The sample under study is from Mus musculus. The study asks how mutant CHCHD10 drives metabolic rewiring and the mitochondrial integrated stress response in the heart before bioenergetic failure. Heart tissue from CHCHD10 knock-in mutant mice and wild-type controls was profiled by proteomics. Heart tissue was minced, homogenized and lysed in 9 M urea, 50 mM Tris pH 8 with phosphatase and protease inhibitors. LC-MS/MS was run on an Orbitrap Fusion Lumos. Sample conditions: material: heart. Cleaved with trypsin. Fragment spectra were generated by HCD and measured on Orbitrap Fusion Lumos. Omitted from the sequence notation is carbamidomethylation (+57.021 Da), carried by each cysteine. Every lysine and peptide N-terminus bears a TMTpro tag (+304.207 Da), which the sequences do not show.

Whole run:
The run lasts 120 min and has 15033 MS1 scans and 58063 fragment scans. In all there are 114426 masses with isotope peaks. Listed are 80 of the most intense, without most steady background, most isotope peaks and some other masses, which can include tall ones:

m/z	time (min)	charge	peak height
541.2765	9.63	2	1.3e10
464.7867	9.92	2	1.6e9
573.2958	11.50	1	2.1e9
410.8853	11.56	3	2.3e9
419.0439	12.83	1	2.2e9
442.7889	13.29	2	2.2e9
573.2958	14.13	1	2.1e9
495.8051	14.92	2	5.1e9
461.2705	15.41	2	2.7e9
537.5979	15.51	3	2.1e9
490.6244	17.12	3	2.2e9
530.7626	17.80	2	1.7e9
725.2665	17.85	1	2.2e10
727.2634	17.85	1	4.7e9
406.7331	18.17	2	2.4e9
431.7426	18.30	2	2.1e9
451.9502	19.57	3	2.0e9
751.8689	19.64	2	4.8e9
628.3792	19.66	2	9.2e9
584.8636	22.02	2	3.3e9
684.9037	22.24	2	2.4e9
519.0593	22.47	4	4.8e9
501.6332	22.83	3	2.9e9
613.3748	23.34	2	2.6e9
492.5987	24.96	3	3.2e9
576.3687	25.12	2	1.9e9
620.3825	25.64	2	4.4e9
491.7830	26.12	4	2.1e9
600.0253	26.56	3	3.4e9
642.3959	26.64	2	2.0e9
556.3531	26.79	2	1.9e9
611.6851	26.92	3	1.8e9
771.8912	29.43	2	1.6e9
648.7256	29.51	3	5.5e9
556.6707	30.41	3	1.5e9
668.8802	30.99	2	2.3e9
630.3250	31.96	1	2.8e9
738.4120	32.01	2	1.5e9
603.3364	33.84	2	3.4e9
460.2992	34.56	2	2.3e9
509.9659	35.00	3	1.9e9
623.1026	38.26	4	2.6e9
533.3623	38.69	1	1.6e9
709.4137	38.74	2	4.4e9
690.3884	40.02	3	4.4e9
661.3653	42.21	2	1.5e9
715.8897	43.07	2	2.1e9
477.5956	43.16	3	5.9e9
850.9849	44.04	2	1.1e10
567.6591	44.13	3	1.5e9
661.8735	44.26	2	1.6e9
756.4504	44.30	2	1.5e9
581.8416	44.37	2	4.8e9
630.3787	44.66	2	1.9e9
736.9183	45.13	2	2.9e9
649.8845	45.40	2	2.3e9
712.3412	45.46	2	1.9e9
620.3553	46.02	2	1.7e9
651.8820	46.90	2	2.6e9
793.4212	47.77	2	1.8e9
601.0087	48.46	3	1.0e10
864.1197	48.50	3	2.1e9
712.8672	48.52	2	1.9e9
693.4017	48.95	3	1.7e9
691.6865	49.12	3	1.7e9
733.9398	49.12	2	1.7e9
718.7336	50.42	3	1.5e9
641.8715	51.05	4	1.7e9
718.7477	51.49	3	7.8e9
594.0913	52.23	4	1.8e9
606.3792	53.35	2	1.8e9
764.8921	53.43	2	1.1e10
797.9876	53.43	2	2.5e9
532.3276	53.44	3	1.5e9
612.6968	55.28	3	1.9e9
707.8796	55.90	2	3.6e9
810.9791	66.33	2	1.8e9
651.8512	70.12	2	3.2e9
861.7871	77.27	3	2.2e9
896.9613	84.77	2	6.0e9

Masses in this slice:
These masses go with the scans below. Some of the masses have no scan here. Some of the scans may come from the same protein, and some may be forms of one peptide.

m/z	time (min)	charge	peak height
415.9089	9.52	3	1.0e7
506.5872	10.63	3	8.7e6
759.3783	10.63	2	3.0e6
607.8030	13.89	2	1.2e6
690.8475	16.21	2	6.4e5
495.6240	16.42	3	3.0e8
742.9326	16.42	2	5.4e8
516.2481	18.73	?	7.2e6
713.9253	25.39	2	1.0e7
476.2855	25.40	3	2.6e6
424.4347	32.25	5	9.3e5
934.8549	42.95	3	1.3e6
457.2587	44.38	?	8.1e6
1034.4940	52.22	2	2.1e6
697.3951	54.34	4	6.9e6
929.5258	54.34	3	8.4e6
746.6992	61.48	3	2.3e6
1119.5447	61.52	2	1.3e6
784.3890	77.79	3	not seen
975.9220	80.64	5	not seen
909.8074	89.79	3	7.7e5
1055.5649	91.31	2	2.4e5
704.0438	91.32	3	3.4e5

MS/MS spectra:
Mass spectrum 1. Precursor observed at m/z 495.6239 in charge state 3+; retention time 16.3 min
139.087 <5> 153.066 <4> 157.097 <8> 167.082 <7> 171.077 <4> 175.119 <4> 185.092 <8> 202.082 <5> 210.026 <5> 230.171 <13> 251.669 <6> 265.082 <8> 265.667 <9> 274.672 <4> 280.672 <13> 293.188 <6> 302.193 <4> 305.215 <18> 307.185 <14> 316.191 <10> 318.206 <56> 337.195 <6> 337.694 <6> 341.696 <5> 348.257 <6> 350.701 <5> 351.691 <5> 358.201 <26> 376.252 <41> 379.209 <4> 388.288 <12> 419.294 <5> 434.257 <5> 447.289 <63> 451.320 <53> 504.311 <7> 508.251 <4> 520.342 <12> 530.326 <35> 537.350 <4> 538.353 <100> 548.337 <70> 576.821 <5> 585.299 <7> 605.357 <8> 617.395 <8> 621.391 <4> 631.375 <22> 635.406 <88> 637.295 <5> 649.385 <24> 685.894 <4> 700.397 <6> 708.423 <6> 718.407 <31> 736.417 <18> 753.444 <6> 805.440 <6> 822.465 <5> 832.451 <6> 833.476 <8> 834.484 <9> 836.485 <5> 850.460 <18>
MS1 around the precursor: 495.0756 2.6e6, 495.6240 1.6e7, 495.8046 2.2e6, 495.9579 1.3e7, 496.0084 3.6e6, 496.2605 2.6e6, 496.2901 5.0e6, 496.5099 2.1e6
Ion assignments: 451.320 [y1]; 538.353 [y2]; 635.406 [y3]; 318.206 [y3(2+)]; 836.485 [y5]; 376.252 [b1]; 447.289 [b2]; 548.337 [b3]; 649.385 [b4]; 736.417 [b5]; 850.460 [b6]; 617.395 [y3-18]; 530.326 [b3-18]; 631.375 [b4-18]; 718.407 [b5-18]; 832.451 [b6-18]; 348.257 [a1]; 419.294 [a2]; 520.342 [a3]; 621.391 [a4]; 708.423 [a5]; 822.465 [a6]; 157.097 [internal-PS-28]; 167.082 [internal-PS-18]; 185.092 [internal-PS]; 202.082 [internal-SN]; 305.215 [intact tag]
Matches:
* AATTSNPSK (99%)

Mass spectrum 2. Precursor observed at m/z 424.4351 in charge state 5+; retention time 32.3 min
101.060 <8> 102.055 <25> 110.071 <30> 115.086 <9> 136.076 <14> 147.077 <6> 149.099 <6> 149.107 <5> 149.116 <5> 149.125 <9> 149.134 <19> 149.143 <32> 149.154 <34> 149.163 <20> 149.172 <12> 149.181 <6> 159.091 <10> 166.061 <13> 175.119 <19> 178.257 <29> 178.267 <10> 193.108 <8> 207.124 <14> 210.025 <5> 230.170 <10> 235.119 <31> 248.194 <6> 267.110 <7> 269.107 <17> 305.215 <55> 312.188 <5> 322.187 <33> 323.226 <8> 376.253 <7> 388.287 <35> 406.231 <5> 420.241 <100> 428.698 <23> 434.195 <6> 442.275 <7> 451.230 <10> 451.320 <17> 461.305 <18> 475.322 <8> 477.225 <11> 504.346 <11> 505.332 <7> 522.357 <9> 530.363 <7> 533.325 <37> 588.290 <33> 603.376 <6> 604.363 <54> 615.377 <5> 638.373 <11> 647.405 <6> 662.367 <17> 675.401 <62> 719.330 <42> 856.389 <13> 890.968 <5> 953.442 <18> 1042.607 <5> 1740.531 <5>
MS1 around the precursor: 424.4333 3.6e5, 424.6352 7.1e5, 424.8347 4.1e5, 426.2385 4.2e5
Ion assignments: 175.119 [y1]; 322.187 [y2]; 451.230 [y3]; 588.290 [y4]; 719.330 [y5]; 856.389 [y6]; 428.698 [y6(2+)]; 953.442 [y7]; 477.225 [y7(2+)]; 420.241 [b1]; 533.325 [b2]; 662.367 [b3]; 505.332 [a2]; 102.055 [immonium E]; 110.071 [immonium H]; 305.215 [intact tag]
Matches:
* DLEAKPHMHEFR (99%)

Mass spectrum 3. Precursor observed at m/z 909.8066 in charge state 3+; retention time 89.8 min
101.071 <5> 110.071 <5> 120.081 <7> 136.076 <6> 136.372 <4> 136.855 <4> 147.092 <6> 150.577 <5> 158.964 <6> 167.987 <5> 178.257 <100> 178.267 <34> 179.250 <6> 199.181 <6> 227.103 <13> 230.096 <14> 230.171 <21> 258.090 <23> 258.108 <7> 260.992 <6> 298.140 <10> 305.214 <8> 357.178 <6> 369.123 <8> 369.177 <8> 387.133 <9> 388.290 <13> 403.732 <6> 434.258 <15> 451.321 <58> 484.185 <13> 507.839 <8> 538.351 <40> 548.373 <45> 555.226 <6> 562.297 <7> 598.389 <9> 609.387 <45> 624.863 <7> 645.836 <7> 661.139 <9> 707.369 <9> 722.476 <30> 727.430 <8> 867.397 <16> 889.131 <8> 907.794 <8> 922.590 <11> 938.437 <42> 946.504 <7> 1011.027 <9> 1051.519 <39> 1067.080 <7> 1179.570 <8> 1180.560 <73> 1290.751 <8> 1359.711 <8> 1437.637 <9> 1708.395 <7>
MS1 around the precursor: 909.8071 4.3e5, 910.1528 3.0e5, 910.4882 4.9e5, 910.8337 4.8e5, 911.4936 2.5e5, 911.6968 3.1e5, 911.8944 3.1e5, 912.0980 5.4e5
Ion assignments: 451.321 [y1]; 538.351 [y2]; 609.387 [y3]; 722.476 [y4]; 922.590 [y6]; 1290.751 [y10]; 1011.027 [y16(2+)]; 434.258 [b1]; 707.369 [b3]; 867.397 [b4]; 938.437 [b5]; 1051.519 [b6]; 1180.560 [b7]; 1437.637 [b9]; 227.103 [internal-EP]; 230.096 [internal-PC-28]; 258.090 [internal-PC]; 298.140 [internal-PEA]; 369.123 [internal-EPC-18]; 369.177 [internal-PEAA]; 387.133 [internal-EPC]; 484.185 [internal-EPCP]; 555.226 [internal-PCPEA]; 305.214 [intact tag]
Matches:
* ESWCAIEPCPEAASLLASK (99%)

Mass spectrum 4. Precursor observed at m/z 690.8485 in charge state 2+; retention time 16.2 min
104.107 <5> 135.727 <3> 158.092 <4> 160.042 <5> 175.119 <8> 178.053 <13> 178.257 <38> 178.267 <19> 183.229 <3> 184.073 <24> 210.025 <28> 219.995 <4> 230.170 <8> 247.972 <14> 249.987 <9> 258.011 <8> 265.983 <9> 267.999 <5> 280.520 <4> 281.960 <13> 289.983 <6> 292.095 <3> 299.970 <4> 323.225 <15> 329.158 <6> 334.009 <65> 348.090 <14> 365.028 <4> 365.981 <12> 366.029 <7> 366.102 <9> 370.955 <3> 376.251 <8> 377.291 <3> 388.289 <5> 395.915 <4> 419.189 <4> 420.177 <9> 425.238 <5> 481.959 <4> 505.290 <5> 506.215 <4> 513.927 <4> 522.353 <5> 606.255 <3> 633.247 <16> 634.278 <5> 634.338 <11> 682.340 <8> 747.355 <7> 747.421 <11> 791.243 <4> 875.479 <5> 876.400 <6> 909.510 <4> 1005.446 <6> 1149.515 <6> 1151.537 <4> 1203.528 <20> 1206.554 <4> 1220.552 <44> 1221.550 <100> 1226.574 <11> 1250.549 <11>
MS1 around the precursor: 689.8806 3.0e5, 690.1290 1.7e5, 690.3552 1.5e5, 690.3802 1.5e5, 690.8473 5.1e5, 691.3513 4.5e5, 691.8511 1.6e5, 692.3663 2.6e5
Ion assignments: 175.119 [y1]; 506.215 [y4]; 634.278 [y5]; 747.355 [y6]; 876.400 [y7]; 1005.446 [y8]; 376.251 [b1]; 505.290 [b2]; 634.338 [b3]; 747.421 [b4]; 875.479 [b5]; 158.092 [y1-17]; 329.158 [y3-17]; 682.340 [p-17(2+)]
Matches:
* AEEIQCNGR (90%)

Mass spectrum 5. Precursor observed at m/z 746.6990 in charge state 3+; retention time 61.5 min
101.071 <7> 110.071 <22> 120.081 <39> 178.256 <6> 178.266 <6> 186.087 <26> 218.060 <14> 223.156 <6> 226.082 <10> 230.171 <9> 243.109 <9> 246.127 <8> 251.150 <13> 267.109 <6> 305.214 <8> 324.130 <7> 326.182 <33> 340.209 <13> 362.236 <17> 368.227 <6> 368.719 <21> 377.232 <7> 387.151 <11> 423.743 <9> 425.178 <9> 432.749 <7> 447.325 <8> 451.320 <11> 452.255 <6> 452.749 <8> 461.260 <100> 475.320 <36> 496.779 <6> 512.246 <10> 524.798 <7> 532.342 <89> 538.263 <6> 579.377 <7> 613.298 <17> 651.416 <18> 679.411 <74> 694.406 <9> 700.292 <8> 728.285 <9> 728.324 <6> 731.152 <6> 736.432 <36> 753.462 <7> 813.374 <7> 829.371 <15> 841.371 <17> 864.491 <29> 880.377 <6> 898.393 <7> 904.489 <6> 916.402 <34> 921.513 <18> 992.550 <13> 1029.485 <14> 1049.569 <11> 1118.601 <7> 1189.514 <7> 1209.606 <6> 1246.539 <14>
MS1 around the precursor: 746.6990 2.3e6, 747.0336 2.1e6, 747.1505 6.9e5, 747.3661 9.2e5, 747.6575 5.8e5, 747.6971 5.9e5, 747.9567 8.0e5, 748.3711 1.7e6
Ion assignments: 326.182 [y3]; 512.246 [y5]; 613.298 [y6]; 728.324 [y7]; 829.371 [y8]; 916.402 [y9]; 1029.485 [y10]; 1189.514 [y11]; 1246.539 [y12]; 362.236 [b1]; 475.320 [b2]; 532.342 [b3]; 679.411 [b4]; 736.432 [b5]; 864.491 [b6]; 921.513 [b7]; 992.550 [b8]; 1049.569 [b9]; 1209.606 [b10]; 898.393 [y9-18]; 904.489 [b7-17]; 447.325 [a2]; 651.416 [a4]; 186.087 [internal-GQ]; 218.060 [internal-GC]; 223.156 [internal-HL-28]; 243.109 [internal-GQG]; 251.150 [internal-HL]; 267.109 [internal-EH]; 324.130 [internal-GEH]; 425.178 [internal-TGEH]; 101.071 [immonium Q]; 110.071 [immonium H]; 120.081 [immonium F]; 305.214 [intact tag]
Matches:
* GIGFGQGAGCLSTDTGEHLG (99%)

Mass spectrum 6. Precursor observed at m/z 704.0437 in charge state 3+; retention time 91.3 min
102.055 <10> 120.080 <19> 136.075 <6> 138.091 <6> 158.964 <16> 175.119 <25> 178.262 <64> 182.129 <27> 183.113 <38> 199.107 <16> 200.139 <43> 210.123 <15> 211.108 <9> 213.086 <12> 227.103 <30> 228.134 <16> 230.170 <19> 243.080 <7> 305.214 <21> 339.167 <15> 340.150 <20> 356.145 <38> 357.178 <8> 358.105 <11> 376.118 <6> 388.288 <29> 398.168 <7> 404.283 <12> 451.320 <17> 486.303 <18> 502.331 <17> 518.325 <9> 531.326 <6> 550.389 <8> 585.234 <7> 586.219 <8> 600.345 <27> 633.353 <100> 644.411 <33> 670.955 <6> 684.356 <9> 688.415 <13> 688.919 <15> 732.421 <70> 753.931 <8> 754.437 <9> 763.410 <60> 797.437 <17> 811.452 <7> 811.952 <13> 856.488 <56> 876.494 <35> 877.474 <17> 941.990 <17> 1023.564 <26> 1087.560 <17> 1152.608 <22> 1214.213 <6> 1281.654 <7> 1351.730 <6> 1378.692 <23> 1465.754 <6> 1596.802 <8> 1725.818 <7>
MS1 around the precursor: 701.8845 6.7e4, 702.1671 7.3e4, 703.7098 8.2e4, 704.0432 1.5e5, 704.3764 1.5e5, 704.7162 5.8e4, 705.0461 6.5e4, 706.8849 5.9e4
Ion assignments: 175.119 [y1]; 486.303 [y4]; 600.345 [y5]; 763.410 [y6]; 876.494 [y7]; 1023.564 [y8]; 1152.608 [y9]; 1281.654 [y10]; 1378.692 [y11]; 404.283 [b1]; 518.325 [b2]; 633.353 [b3]; 732.421 [b4]; 1087.560 [b7]; 356.145 [internal-PEE]; 102.055 [immonium E]; 120.080 [immonium F]; 136.075 [immonium Y]; 305.214 [intact tag]
Matches:
* VNDVPEEFLYNPLTR (99%)

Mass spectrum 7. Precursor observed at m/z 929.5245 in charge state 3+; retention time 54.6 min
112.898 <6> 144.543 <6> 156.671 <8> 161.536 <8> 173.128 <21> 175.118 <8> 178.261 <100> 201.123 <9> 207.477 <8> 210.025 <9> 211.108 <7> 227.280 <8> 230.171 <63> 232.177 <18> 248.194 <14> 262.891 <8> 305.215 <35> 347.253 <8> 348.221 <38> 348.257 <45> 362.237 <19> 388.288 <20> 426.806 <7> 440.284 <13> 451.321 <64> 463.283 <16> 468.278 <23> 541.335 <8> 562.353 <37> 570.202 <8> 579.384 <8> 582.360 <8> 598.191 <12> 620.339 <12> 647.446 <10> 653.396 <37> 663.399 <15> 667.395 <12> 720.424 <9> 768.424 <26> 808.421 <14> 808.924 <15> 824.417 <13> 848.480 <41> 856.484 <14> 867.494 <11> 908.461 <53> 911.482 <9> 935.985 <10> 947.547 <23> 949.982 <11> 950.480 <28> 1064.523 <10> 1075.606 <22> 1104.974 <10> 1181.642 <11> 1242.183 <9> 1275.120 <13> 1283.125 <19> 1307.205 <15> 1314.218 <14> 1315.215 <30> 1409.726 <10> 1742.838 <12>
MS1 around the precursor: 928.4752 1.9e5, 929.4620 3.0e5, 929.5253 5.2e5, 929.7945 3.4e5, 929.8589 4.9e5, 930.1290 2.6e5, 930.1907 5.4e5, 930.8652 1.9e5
Ion assignments: 451.321 [y1]; 582.360 [y2]; 653.396 [y3]; 768.424 [y4]; 867.494 [y5]; 856.484 [y10(2+)]; 362.237 [b1]; 463.283 [b2]; 562.353 [b3]; 663.399 [b4]; 720.424 [b5]; 848.480 [b6]; 947.547 [b7]; 1075.606 [b8]; 305.215 [intact tag]
Matches:
* GTVTGQVQGPEEKVDAMK (99%)

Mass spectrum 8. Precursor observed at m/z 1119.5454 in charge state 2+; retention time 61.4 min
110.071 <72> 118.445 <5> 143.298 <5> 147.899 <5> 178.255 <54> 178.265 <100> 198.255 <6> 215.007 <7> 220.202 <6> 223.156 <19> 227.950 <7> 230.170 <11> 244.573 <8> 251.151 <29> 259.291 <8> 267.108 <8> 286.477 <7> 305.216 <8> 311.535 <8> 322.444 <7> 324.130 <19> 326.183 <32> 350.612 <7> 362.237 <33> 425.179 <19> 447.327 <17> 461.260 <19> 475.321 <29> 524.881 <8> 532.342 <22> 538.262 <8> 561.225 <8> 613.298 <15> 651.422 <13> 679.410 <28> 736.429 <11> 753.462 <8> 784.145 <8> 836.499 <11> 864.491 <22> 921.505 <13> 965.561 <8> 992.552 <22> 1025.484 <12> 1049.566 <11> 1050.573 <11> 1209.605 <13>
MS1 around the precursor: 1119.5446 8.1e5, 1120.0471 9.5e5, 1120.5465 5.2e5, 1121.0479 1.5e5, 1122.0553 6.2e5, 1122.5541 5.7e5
The same neutral mass as scan 5, at another charge and at about the same time. Shared peaks include that scan's b5, b6, b7, b8, b9, b10, y3 and y6.
Ion assignments: 326.183 [y3]; 613.298 [y6]; 362.237 [b1]; 475.321 [b2]; 532.342 [b3]; 679.410 [b4]; 736.429 [b5]; 864.491 [b6]; 921.505 [b7]; 992.552 [b8]; 1049.566 [b9]; 1209.605 [b10]; 1025.484 [b18(2+)]; 447.327 [a2]; 836.499 [a6]; 223.156 [internal-HL-28]; 251.151 [internal-HL]; 267.108 [internal-EH]; 324.130 [internal-GEH]; 425.179 [internal-TGEH]; 110.071 [immonium H]; 305.216 [intact tag]; 1050.573 [b9 M+1]
Matches:
* GIGFGQGAGCLSTDTGEHLG (99%)

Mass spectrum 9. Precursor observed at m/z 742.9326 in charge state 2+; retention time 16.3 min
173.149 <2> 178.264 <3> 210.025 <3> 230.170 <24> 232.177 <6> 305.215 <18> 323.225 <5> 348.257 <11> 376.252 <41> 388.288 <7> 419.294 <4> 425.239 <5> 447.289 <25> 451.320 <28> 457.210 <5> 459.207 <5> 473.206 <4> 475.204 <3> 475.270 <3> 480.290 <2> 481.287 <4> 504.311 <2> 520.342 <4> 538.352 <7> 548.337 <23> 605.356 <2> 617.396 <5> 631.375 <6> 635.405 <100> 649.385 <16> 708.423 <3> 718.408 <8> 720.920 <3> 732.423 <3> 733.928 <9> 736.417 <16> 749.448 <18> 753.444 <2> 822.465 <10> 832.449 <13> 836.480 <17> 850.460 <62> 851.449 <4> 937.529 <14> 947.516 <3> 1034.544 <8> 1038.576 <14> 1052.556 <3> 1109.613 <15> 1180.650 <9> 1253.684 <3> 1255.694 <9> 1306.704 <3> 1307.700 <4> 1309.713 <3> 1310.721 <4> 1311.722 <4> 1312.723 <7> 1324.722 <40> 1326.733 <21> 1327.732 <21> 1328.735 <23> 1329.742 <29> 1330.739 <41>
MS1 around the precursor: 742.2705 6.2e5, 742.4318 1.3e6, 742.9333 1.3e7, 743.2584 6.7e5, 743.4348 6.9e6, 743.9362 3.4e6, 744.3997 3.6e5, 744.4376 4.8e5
Same neutral mass as scan 1, at another charge and at about the same time. The peaks in common include scan 1's b3, b4, b5, b6, y1, y2, y3 and y5.
Ion assignments: 451.320 [y1]; 538.352 [y2]; 635.405 [y3]; 749.448 [y4]; 836.480 [y5]; 937.529 [y6]; 1038.576 [y7]; 1109.613 [y8]; 376.252 [b1]; 447.289 [b2]; 548.337 [b3]; 649.385 [b4]; 736.417 [b5]; 850.460 [b6]; 947.516 [b7]; 1034.544 [b8]; 617.396 [y3-18]; 732.423 [y4-17]; 631.375 [b4-18]; 718.408 [b5-18]; 832.449 [b6-18]; 348.257 [a1]; 419.294 [a2]; 520.342 [a3]; 708.423 [a5]; 822.465 [a6]; 733.928 [p-18(2+)]; 305.215 [intact tag]
Matches:
* AATTSNPSK (99%)

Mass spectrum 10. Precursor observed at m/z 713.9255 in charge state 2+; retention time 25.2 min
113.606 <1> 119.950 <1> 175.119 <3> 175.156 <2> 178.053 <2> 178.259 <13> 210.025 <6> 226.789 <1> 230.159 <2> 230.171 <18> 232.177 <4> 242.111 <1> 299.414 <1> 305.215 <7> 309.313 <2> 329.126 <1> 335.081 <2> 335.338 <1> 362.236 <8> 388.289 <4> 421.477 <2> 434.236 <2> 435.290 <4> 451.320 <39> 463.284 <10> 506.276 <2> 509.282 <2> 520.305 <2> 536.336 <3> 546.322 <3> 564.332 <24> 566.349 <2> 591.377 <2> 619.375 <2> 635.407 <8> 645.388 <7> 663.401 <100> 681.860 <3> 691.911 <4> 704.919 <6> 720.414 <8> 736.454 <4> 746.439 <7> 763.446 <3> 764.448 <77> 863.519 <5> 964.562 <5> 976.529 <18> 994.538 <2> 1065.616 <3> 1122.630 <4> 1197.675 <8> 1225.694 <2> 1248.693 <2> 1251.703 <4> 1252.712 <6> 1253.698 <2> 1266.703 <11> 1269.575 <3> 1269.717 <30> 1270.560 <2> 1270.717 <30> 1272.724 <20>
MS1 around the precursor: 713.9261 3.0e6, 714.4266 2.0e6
Ion assignments: 451.320 [y1]; 566.349 [y2]; 863.519 [y5]; 964.562 [y6]; 1065.616 [y7]; 362.236 [b1]; 463.284 [b2]; 564.332 [b3]; 663.401 [b4]; 764.448 [b5]; 976.529 [b7]; 546.322 [b3-18]; 645.388 [b4-18]; 746.439 [b5-18]; 435.290 [a2]; 536.336 [a3]; 635.407 [a4]; 736.454 [a5]; 704.919 [p-18(2+)]; 305.215 [intact tag]
Matches:
* GTTVTPDK (99%)

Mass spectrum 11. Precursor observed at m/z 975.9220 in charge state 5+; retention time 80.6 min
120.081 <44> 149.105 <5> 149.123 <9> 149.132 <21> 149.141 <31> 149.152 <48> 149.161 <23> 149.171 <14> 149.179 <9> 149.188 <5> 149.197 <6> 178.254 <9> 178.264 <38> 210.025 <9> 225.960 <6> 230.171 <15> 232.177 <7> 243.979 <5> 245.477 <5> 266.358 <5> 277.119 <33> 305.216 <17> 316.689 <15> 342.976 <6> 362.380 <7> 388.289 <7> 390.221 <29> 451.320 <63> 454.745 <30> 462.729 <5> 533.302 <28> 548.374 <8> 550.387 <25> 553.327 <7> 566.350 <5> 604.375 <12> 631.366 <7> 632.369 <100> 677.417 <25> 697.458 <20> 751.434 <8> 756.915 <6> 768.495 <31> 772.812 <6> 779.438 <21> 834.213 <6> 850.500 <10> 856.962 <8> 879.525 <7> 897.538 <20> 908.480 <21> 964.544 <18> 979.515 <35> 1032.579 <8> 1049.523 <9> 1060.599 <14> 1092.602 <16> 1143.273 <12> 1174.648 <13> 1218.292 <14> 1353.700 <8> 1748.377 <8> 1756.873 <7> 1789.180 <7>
Ion assignments: 451.320 [y1]; 677.417 [y3]; 1032.579 [y18(3+)]; 533.302 [b3]; 632.369 [b4]; 779.438 [b5]; 908.480 [b6]; 979.515 [b7]; 1092.602 [b8]; 604.375 [a4]; 120.081 [immonium F]; 305.216 [intact tag]
Matches:
* GGNVFEALIQDDSEEEEEEEENRVLKPAKPEK isolated at M+1 (85%)

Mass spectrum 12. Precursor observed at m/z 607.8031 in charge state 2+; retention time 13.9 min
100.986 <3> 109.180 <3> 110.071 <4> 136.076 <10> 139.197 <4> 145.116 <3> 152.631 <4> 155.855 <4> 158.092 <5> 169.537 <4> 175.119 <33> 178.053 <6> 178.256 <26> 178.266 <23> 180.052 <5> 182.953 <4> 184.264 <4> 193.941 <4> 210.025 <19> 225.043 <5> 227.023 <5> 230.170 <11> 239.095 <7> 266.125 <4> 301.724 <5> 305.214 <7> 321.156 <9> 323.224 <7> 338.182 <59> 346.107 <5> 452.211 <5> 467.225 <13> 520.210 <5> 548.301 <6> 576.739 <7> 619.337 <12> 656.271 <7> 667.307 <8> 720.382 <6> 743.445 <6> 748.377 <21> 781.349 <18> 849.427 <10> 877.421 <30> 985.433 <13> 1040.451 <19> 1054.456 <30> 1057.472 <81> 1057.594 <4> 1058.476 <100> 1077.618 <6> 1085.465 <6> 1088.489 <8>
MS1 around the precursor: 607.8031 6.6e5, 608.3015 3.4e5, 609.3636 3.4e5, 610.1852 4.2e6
Ion assignments: 175.119 [y1]; 338.182 [y2]; 467.225 [y3]; 667.307 [y5]; 781.349 [y6]; 548.301 [b2]; 619.337 [b3]; 748.377 [b4]; 877.421 [b5]; 158.092 [y1-17]; 321.156 [y2-17]; 720.382 [a4]; 849.427 [a5]; 136.076 [immonium Y]; 305.214 [intact tag]
Matches:
* ENAEEYR (99%)

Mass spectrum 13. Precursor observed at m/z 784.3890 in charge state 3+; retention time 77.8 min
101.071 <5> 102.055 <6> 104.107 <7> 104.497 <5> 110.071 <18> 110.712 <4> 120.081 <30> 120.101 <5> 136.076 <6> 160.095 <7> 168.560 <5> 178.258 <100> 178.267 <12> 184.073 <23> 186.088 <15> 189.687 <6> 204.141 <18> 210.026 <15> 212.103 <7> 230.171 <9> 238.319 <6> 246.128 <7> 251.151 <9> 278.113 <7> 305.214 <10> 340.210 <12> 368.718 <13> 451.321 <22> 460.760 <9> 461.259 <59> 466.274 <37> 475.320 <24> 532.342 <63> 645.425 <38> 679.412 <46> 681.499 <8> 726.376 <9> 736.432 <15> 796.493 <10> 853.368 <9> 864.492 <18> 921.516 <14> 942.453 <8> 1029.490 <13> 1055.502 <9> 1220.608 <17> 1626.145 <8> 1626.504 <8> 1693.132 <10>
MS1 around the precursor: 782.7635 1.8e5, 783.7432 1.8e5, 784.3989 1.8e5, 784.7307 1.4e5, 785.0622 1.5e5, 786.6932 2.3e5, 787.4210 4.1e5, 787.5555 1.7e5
Relative to scan 8, this peptide measures about 113.07 Da heavier. Recurring here: scan 8's b2, b3, b4, b5, b6 and b7. Moved by the same mass: that scan's y6 to 726.376 (y7 here).
Ion assignments: 726.376 [y7]; 942.453 [y9]; 1029.490 [y10]; 475.320 [b2]; 532.342 [b3]; 679.412 [b4]; 736.432 [b5]; 864.492 [b6]; 921.516 [b7]; 186.088 [internal-GAG]; 101.071 [immonium Q]; 102.055 [immonium E]; 110.071 [immonium H]; 120.081 [immonium F]; 305.214 [intact tag]
Matches:
* GIGFGQGAGCLSTDTGEHLGL (90%)

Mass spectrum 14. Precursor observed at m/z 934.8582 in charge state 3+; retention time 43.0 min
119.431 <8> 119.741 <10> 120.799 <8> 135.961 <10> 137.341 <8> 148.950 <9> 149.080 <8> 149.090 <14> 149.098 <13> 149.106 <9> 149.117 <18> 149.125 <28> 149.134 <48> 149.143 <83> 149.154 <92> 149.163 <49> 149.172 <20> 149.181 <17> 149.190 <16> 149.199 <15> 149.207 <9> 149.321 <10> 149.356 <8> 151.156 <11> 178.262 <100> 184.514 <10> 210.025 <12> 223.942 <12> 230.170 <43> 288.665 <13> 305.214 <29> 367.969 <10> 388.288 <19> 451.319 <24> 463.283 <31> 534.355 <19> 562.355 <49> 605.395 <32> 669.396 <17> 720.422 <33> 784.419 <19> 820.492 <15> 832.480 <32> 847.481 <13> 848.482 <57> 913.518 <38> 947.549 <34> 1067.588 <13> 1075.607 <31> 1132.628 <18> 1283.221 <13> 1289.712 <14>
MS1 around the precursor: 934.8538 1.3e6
Compared with scan 7, the neutral mass is about 16.00 Da heavier. Shared peaks include that scan's b2, b3, b5, b6, b7, b8 and y1. Shifted by that mass: scan 7's y3 to 669.396, y4 to 784.419.
Ion assignments: 451.319 [y1]; 669.396 [y3]; 784.419 [y4]; 463.283 [b2]; 562.355 [b3]; 720.422 [b5]; 848.482 [b6]; 947.549 [b7]; 1075.607 [b8]; 1132.628 [b9]; 1067.588 [b15(2+)]; 605.395 [y3-64]; 534.355 [a3]; 913.518 [p-64(3+)]; 305.214 [intact tag]
Matches:
* GTVTGQVQGPEEKVDAM(+15.99)K (99%)

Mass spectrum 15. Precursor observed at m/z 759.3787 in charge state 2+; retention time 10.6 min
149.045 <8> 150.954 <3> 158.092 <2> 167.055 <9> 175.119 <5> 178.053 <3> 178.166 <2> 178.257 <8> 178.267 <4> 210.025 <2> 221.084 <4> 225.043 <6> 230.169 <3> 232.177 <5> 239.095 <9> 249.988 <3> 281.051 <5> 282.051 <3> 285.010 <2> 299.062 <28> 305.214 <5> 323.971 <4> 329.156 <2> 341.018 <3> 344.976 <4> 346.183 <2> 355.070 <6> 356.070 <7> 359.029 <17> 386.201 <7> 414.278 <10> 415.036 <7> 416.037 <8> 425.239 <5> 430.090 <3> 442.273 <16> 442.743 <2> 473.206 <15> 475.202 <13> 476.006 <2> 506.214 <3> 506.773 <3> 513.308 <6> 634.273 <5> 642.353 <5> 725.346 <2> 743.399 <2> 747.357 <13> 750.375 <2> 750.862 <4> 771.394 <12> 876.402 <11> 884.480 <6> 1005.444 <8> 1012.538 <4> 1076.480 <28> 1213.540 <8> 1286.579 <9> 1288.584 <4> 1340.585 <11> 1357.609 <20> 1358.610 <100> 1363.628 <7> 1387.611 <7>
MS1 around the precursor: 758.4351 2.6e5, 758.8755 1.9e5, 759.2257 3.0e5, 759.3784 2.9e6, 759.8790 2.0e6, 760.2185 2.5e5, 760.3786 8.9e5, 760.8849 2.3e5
Relative to scan 4, this peptide measures about 137.06 Da heavier. Recurring here: scan 4's y1, y4, y5, y6, y7 and y8. Moved by the same mass: that scan's b1 to 513.308 (b2 here), b2 to 642.353 (b3 here), b3 to 771.394 (b4 here), b4 to 884.480 (b5 here), b5 to 1012.538 (b6 here).
Ion assignments: 175.119 [y1]; 346.183 [y3]; 506.214 [y4]; 634.273 [y5]; 747.357 [y6]; 876.402 [y7]; 1005.444 [y8]; 1076.480 [y9]; 442.273 [b1]; 513.308 [b2]; 642.353 [b3]; 771.394 [b4]; 884.480 [b5]; 442.743 [b5(2+)]; 1012.538 [b6]; 506.773 [b6(2+)]; 158.092 [y1-17]; 329.156 [y3-17]; 414.278 [a1]; 743.399 [a4]; 750.375 [p-18(2+)]; 750.862 [p-17(2+)]; 305.214 [intact tag]
Matches:
* HAEEIQCNGR (99%)

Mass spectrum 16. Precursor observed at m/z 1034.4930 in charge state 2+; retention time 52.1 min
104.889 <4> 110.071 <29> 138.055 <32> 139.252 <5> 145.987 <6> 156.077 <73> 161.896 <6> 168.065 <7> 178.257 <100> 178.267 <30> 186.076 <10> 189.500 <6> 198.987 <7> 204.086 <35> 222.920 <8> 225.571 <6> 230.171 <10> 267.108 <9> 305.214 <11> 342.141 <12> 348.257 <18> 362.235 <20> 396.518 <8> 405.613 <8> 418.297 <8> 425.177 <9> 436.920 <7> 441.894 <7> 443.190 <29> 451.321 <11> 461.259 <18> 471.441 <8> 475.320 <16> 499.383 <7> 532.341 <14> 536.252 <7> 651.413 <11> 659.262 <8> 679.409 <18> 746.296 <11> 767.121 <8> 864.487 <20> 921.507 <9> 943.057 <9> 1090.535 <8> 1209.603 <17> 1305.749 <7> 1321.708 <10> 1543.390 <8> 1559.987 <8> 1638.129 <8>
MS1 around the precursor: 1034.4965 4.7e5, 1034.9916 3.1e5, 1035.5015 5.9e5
Compared with scan 5, the neutral mass is about 170.10 Da lighter. Recurring here: scan 5's b1, b2, b3, b4, b6, b7 and b10. Shifted by that mass: scan 5's y3 to 156.077 (y1 here), y5 to 342.141 (y3 here), y6 to 443.190 (y4 here), y8 to 659.262 (y6 here), y9 to 746.296 (y7 here).
Ion assignments: 156.077 [y1]; 342.141 [y3]; 443.190 [y4]; 659.262 [y6]; 746.296 [y7]; 362.235 [b1]; 475.320 [b2]; 532.341 [b3]; 679.409 [b4]; 864.487 [b6]; 921.507 [b7]; 1209.603 [b10]; 267.108 [y2-18]; 425.177 [y4-18]; 651.413 [a4]; 110.071 [immonium H]; 305.214 [intact tag]
Matches:
* GIGFGQGAGCLSTDTGEH (99%)

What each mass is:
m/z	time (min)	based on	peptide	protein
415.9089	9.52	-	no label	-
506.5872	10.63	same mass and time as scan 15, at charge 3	HAEEIQCNGR	Csrp3
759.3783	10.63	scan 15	HAEEIQCNGR	Csrp3
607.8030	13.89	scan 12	ENAEEYR	P3h1
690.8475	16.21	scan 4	AEEIQCNGR	Csrp3
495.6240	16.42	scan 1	AATTSNPSK	Csrp3
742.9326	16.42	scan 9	AATTSNPSK	Csrp3
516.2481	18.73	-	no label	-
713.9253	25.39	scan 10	GTTVTPDK	Adrm1
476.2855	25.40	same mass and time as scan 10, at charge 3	GTTVTPDK	Adrm1
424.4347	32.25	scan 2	DLEAKPHMHEFR	P3h1
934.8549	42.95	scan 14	GTVTGQVQGPEEKVDAM(+15.99)K	Acyp2
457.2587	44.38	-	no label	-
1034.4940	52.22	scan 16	GIGFGQGAGCLSTDTGEH	Csrp3
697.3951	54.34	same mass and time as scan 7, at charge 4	GTVTGQVQGPEEKVDAMK	Acyp2
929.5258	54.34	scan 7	GTVTGQVQGPEEKVDAMK	Acyp2
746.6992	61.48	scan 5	GIGFGQGAGCLSTDTGEHLG	Csrp3
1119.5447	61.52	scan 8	GIGFGQGAGCLSTDTGEHLG	Csrp3
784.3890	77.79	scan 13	GIGFGQGAGCLSTDTGEHLGL	Csrp3
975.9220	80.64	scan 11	GGNVFEALIQDDSEEEEEEEENRVLKPAKPEK isolated at M+1	Abcf1
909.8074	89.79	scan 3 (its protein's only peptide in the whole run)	ESWCAIEPCPEAASLLASK	Akap13 (rests on one peptide)
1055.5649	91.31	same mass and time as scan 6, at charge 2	VNDVPEEFLYNPLTR	Sec24b
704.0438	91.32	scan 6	VNDVPEEFLYNPLTR	Sec24b

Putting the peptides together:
- Scans 1, 4, 5, 8, 9, 13, 15 and 16: 6 peptides of Cysteine and glycine-rich protein 3 (Csrp3, P50462). These scans cover residues 19-28, 70-90 and 101-109 of its 194 residues.
- Scans 2 and 12: 2 peptides of Prolyl 3-hydroxylase 1 (P3h1, Q3V1T4). These scans cover residues 202-213 and 363-369 of its 739 residues.